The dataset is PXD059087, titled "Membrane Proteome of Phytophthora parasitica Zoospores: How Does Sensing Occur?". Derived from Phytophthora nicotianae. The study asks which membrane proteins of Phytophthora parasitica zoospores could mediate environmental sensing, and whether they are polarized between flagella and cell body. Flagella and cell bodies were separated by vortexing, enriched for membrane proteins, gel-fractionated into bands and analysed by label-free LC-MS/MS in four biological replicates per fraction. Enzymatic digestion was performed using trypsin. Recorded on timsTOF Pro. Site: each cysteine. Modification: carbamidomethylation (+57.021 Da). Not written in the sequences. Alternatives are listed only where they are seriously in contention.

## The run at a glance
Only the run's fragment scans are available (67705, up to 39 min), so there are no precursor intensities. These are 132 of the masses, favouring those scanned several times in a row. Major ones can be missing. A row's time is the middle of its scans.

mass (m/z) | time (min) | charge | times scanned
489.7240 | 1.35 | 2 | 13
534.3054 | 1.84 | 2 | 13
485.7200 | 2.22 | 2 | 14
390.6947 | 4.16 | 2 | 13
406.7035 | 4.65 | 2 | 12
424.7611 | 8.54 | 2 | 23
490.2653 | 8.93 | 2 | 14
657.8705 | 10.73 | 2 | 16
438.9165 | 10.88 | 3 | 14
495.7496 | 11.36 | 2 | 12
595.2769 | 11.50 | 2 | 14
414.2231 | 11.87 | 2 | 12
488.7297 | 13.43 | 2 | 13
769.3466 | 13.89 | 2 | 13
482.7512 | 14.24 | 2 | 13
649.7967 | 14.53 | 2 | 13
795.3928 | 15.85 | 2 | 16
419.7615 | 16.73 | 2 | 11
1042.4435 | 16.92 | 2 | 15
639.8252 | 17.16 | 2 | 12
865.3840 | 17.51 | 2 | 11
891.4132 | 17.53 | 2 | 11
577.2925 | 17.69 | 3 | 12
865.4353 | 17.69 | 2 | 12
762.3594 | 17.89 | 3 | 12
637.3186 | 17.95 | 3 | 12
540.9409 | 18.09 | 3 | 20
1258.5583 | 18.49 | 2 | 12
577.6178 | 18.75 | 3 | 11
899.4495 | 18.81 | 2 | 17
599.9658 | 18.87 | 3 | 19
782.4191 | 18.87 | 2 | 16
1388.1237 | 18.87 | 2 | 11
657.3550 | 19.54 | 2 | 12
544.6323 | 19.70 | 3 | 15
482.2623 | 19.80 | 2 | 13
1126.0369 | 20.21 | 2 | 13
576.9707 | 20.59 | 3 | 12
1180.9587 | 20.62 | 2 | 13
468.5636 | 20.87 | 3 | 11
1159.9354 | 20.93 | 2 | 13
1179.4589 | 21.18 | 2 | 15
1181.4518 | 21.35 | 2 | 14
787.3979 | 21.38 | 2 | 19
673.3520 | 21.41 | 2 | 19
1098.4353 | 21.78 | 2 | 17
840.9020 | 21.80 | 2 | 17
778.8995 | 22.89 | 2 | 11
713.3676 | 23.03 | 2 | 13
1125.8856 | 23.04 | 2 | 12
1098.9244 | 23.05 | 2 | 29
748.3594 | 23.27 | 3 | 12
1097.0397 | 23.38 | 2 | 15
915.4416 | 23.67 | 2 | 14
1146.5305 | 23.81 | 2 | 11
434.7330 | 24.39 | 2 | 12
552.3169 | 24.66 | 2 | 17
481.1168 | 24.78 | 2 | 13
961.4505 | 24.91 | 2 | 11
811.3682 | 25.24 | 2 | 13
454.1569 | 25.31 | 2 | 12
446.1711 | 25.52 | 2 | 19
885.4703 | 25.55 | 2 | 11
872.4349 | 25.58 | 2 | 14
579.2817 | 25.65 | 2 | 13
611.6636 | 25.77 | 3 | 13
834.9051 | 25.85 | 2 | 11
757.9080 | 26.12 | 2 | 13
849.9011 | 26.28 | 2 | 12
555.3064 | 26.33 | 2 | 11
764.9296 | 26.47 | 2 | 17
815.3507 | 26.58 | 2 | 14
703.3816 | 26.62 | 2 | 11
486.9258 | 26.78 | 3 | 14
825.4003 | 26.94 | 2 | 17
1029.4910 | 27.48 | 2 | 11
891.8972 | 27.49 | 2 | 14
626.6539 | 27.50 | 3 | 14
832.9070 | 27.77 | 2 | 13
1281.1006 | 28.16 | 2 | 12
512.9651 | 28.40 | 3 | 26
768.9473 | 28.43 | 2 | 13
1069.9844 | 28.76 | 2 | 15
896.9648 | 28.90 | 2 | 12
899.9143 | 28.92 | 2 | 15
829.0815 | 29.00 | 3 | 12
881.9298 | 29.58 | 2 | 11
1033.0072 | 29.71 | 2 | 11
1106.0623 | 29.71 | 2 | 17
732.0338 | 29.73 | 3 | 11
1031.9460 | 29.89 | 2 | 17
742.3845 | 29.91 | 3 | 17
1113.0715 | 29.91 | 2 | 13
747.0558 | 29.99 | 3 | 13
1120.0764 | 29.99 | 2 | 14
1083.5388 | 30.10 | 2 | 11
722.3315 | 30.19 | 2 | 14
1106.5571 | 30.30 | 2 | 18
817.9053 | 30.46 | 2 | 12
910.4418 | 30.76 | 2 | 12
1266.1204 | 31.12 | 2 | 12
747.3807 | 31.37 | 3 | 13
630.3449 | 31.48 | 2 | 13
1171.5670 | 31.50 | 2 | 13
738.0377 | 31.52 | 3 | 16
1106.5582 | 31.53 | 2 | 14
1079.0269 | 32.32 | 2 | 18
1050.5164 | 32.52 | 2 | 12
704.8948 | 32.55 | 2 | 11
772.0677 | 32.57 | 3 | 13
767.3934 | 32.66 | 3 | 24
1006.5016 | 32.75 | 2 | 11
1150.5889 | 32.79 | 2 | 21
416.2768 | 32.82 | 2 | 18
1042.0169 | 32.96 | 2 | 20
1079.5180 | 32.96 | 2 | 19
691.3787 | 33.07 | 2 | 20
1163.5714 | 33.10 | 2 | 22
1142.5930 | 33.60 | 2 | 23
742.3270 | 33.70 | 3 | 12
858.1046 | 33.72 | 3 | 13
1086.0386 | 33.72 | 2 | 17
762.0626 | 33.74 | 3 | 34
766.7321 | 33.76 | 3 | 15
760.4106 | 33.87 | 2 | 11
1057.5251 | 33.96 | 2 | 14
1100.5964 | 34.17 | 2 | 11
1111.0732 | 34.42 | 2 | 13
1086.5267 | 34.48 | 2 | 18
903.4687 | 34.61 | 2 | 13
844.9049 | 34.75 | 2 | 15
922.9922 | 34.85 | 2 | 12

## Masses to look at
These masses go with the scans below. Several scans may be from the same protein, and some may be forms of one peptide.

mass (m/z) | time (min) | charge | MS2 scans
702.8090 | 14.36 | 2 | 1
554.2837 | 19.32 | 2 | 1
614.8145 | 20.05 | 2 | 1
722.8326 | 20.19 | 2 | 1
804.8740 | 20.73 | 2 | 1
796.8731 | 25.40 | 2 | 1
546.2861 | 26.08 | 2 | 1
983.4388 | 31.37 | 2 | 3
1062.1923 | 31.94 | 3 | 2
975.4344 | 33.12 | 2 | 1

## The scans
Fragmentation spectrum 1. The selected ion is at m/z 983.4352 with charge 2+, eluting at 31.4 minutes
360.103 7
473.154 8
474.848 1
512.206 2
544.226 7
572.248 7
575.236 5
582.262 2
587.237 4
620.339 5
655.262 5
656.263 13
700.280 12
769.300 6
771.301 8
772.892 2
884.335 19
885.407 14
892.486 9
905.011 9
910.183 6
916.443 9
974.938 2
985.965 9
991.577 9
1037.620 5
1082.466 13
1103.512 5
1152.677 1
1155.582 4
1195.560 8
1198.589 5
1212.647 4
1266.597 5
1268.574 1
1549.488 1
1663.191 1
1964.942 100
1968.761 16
Match: [+42.0106]-ADEDVQALVVDNGSGM[+15.9949]CK
Confidence: 90%
Peak assignments: 655.26: y6; 769.30: y7; 884.34: y8; 1082.47: y10; 1195.56: y11; 1266.60: y12; 473.15: b4; 700.28: b6; 771.30: b7; 974.94: parent-NH3++; 360.10: int DED

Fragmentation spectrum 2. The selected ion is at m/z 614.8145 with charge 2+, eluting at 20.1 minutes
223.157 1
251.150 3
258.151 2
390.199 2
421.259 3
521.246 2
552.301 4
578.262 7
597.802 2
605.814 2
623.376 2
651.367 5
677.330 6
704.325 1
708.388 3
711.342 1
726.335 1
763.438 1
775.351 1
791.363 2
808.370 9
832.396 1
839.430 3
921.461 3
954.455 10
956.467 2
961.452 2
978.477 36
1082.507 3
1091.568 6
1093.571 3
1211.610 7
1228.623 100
Match: HLGIMVGMDQK
Confidence: 99%
Peak assignments: 390.20: y3; 521.25: y4; 578.26: y5; 677.33: y6; 808.37: y7; 921.46: y8; 978.48: y9; 1091.57: y10; 251.15: b2; 421.26: b4; 552.30: b5; 651.37: b6; 708.39: b7; 839.43: b8; 954.46: b9; 1082.51: b10; 961.45: y9-NH3; 223.16: a2; 623.38: a6; 605.81: parent-H2O++; 1228.62: parent

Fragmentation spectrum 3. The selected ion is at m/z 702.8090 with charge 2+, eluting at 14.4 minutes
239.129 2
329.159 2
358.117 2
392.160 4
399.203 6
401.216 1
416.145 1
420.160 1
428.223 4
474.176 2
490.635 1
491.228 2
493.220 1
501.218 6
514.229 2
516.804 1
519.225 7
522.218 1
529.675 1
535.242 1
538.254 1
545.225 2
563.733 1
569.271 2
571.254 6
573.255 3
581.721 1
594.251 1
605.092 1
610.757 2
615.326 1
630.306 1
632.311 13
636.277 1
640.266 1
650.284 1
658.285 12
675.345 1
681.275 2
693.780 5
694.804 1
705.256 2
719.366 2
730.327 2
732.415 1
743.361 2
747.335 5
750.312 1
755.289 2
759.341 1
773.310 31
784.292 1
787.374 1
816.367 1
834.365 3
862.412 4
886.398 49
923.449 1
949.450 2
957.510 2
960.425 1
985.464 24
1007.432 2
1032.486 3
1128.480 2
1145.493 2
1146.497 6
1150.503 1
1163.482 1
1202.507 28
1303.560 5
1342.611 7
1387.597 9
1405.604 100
Match: TTGCVLDSGDGVSH
Confidence: 99%
Peak assignments: 399.20: y4; 514.23: y5; 571.25: y6; 658.29: y7; 773.31: y8; 886.40: y9; 985.46: y10; 1145.49: y11; 573.26: y11++; 1202.51: y12; 1303.56: y13; 420.16: b4; 519.23: b5; 632.31: b6; 747.34: b7; 834.37: b8; 640.27: y7-H2O; 755.29: y8-H2O; 501.22: b5-H2O; 816.37: b8-H2O; 392.16: a4; 491.23: a5

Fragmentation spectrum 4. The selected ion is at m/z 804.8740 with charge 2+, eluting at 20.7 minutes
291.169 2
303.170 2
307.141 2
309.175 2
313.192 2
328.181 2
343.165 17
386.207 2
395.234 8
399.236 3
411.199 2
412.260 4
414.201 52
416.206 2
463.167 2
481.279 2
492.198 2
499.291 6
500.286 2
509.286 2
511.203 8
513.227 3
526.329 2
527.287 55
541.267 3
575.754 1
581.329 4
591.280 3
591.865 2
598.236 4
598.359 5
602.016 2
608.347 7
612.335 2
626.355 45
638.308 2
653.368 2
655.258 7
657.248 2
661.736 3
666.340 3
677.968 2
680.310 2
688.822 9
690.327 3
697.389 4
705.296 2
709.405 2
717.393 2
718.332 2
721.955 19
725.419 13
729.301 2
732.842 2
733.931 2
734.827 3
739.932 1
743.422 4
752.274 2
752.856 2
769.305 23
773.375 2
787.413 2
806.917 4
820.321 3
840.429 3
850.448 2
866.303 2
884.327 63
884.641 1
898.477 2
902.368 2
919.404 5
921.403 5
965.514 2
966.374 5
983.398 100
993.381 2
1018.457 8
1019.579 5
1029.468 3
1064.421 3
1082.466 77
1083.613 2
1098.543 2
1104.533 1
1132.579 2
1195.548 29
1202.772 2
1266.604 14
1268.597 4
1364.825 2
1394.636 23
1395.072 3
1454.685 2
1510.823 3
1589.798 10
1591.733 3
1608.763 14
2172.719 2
Compared with scan 1, this peptide measures about 357.12 Da lighter. Recurring here: that scan's y6, y7, y8, y10, y11 and y12. Moved by the same mass: that scan's b6 to 343.17 (b3 here).
Match: DVQALVVDNGSGM[+15.9949]CK
Confidence: 99%
Peak assignments: 307.14: y2; 511.20: y4; 598.24: y5; 655.26: y6; 769.31: y7; 884.33: y8; 983.40: y9; 492.20: y9++; 1082.47: y10; 1195.55: y11; 1266.60: y12; 1394.64: y13; 343.17: b3; 414.20: b4; 527.29: b5; 626.36: b6; 725.42: b7; 1098.54: b11; 752.27: y7-NH3; 866.30: y8-H2O; 919.40: y9-CH4SO; 966.37: y9-NH3; 688.82: y13-H2O++; 608.35: b6-H2O; 386.21: a4; 499.29: a5; 598.36: a6; 412.26: int VQAL

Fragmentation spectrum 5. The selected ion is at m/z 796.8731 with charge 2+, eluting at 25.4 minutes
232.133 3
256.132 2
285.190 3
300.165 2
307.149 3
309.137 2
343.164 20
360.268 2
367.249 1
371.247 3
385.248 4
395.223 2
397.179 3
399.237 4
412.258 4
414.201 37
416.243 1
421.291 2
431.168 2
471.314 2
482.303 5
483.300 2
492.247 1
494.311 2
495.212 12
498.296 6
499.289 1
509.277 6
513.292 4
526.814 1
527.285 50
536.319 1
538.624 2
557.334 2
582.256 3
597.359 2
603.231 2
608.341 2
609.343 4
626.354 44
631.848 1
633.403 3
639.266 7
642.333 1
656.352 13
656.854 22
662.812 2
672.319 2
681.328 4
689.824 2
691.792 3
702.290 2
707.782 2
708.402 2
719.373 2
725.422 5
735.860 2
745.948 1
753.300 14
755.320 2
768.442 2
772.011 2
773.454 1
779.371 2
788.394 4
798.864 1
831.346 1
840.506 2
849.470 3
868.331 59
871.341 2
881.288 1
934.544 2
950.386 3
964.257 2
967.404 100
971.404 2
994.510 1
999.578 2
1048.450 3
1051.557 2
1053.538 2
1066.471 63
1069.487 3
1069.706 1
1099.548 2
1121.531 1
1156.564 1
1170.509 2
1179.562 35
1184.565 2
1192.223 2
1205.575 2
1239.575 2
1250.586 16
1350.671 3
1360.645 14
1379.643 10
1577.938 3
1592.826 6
Compared with scan 4, this peptide measures about 16.00 Da lighter. Recurring here: scan 4's b3, b4, b5, b6, b7 and y2. Shifted by that mass: scan 4's y4 to 495.21, y6 to 639.27, y7 to 753.30, y8 to 868.33, y9 to 967.40.
Match: DVQALVVDNGSGMCK
Confidence: 99%
Peak assignments: 307.15: y2; 495.21: y4; 639.27: y6; 753.30: y7; 868.33: y8; 967.40: y9; 1066.47: y10; 1179.56: y11; 1250.59: y12; 689.82: y13++; 343.16: b3; 414.20: b4; 527.29: b5; 626.35: b6; 725.42: b7; 950.39: y9-NH3; 1048.45: y10-H2O; 1360.65: y13-H2O; 681.33: y13-NH3++; 397.18: b4-NH3; 509.28: b5-H2O; 608.34: b6-H2O; 708.40: b7-NH3; 499.29: a5; 412.26: int VQAL

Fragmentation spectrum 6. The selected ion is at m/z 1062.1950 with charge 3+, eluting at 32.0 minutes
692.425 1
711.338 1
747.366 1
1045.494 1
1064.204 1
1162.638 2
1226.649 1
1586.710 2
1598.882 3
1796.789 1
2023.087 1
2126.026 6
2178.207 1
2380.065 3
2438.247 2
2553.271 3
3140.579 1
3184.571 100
Match: TTGCVLDSGDGVSHTVPIYEGYALPHAIVR
Confidence: 60%
Peak assignments: 692.43: y6; 1598.88: y14; 2023.09: y18; 2438.25: y23; 2553.27: y24; 1586.71: b16; 2380.07: b23; 3184.57: parent

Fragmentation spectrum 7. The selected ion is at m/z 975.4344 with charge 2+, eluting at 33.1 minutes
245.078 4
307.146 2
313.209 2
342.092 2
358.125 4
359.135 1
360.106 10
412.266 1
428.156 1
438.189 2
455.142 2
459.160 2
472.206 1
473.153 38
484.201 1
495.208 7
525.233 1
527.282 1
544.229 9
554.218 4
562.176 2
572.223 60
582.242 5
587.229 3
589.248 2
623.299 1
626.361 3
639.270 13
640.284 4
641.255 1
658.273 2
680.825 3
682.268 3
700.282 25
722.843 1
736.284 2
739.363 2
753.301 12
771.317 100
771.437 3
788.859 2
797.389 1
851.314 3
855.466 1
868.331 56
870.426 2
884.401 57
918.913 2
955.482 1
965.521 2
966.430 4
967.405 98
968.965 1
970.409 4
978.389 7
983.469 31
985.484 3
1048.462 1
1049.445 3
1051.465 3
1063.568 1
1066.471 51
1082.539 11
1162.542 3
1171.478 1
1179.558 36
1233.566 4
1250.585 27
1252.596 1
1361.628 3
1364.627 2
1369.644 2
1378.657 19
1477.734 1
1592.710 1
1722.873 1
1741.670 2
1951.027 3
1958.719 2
Compared with scan 1, the neutral mass is about 16.00 Da lighter. Shared peaks include scan 1's b4, b6 and b7. Shifted by that mass: scan 1's y6 to 639.27, y7 to 753.30, y8 to 868.33, y10 to 1066.47, y11 to 1179.56.
Match: [+42.0106]-ADEDVQALVVDNGSGMCK
Confidence: 99%
Peak assignments: 307.15: y2; 438.19: y3; 495.21: y4; 582.24: y5; 639.27: y6; 753.30: y7; 868.33: y8; 967.41: y9; 484.20: y9++; 1066.47: y10; 1179.56: y11; 1250.59: y12; 1378.66: y13; 1477.73: y14; 739.36: y14++; 918.91: y17++; 358.13: b3; 473.15: b4; 572.22: b5; 700.28: b6; 771.32: b7; 884.40: b8; 983.47: b9; 1082.54: b10; 736.28: y7-NH3; 851.31: y8-NH3; 1048.46: y10-H2O; 1049.45: y10-NH3; 525.23: y10-NH3++; 1162.54: y11-NH3; 1233.57: y12-NH3; 1361.63: y13-NH3; 680.83: y13-H2O++; 455.14: b4-H2O; 554.22: b5-H2O; 682.27: b6-H2O; 544.23: a5; 955.48: a9; 966.43: parent-H2O++; 245.08: int DE; 342.09: int DED-H2O; 360.11: int DED; 472.21: int EDVQ

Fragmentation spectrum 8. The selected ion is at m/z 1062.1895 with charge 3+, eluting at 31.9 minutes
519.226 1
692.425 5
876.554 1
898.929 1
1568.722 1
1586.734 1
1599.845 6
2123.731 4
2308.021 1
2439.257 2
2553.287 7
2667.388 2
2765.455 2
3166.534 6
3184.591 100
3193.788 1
Relative to scan 3, the neutral mass is about 1779.94 Da heavier. Recurring here: that scan's b5. Shifted by that mass: scan 3's y8 to 2553.29 (y24 here), y10 to 2765.46 (y26 here).
Match: TTGCVLDSGDGVSHTVPIYEGYALPHAIVR
Confidence: 60%
Peak assignments: 692.43: y6; 876.55: y8; 2553.29: y24; 2765.46: y26; 519.23: b5; 1586.73: b16; 898.93: b18++; 1568.72: b16-H2O; 3184.59: parent

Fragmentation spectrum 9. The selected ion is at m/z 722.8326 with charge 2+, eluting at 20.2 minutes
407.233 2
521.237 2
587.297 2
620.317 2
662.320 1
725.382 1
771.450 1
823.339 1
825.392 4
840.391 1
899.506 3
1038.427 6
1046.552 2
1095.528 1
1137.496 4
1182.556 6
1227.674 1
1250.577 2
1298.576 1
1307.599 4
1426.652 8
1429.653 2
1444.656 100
Match: HGIVTNWDDMEK
Confidence: 90%
Peak assignments: 823.34: y6; 1038.43: y8; 1137.50: y9; 1250.58: y10; 1307.60: y11; 1444.66: parent

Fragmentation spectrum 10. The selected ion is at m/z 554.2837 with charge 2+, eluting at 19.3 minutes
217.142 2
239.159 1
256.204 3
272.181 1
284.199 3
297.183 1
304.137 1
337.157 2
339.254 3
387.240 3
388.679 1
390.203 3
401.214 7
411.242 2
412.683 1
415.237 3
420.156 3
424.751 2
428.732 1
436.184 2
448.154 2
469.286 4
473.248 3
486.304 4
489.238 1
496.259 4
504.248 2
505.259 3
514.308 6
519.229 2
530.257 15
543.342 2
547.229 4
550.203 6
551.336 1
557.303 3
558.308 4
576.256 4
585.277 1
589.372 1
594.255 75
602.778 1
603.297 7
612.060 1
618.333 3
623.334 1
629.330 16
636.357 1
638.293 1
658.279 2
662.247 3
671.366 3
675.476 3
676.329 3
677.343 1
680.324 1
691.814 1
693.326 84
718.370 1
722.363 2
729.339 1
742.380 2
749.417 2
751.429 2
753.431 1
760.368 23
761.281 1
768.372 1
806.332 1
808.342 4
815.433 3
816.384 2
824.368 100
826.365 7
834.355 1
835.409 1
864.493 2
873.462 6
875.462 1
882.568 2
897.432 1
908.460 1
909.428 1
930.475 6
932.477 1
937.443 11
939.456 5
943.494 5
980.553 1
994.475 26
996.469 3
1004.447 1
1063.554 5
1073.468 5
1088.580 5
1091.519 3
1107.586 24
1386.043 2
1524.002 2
Match: LGIMVGM[+15.9949]DQK
Confidence: 99%
Peak assignments: 390.20: y3; 594.26: y5; 693.33: y6; 824.37: y7; 412.68: y7++; 937.44: y8; 994.48: y9; 284.20: b3; 415.24: b4; 514.31: b5; 718.37: b7; 519.23: y4-H2O; 530.26: y5-CH4SO; 576.26: y5-H2O; 629.33: y6-CH4SO; 760.37: y7-CH4SO; 930.48: y9-CH4SO; 256.20: a3; 448.15: int GM[+15.9949]DQ

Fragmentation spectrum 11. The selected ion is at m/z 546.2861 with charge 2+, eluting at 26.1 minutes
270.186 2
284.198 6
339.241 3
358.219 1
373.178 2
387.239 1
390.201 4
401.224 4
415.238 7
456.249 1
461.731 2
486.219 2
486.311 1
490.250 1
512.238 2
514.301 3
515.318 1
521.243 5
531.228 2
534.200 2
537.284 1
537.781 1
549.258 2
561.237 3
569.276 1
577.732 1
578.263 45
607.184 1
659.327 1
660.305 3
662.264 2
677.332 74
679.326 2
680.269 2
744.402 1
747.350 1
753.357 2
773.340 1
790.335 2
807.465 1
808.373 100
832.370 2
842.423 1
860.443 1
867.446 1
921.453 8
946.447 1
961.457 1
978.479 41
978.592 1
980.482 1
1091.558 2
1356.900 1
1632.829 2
Against scan 10, the neutral mass is about 16.00 Da lighter. The peaks in common include that scan's b3, b4 and y3. Moved by the same mass: scan 10's y5 to 578.26, y6 to 677.33, y7 to 808.37, y8 to 921.45, y9 to 978.48.
Match: LGIMVGMDQK
Confidence: 99%
Peak assignments: 390.20: y3; 521.24: y4; 578.26: y5; 677.33: y6; 808.37: y7; 921.45: y8; 978.48: y9; 284.20: b3; 415.24: b4; 373.18: y3-NH3; 561.24: y5-NH3; 659.33: y6-H2O; 660.31: y6-NH3; 961.46: y9-NH3; 537.28: parent-H2O++; 1091.56: parent; 401.22: int GIMV

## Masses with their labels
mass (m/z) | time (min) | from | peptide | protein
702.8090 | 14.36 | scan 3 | TTGCVLDSGDGVSH | Actin-1 (W2IIE4)
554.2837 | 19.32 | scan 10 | LGIMVGM[+15.9949]DQK | Actin-1 (W2IIE4)
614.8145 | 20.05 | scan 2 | HLGIMVGMDQK | Actin-1 (W2IIE4)
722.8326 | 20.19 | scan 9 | HGIVTNWDDMEK | Actin-1 (W2IIE4)
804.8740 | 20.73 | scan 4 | DVQALVVDNGSGM[+15.9949]CK | Actin-1 (W2IIE4)
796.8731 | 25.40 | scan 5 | DVQALVVDNGSGMCK | Actin-1 (W2IIE4)
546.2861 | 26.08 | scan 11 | LGIMVGMDQK | Actin-1 (W2IIE4)
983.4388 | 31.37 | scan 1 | [+42.0106]-ADEDVQALVVDNGSGM[+15.9949]CK | Actin-1 (W2IIE4)
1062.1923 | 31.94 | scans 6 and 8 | TTGCVLDSGDGVSHTVPIYEGYALPHAIVR (uncertain) | Actin-1 (W2IIE4), if the peptide is right
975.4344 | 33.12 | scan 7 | [+42.0106]-ADEDVQALVVDNGSGMCK | Actin-1 (W2IIE4)

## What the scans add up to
- Scans 1, 2, 3, 4, 5, 7, 9, 10 and 11: 6 peptides of Actin-1 (L914_14321, W2IIE4). These scans cover residues 2-19, 41-51, 74-85 and 149-162 of its 376 residues. Scans 6 and 8 may belong here too.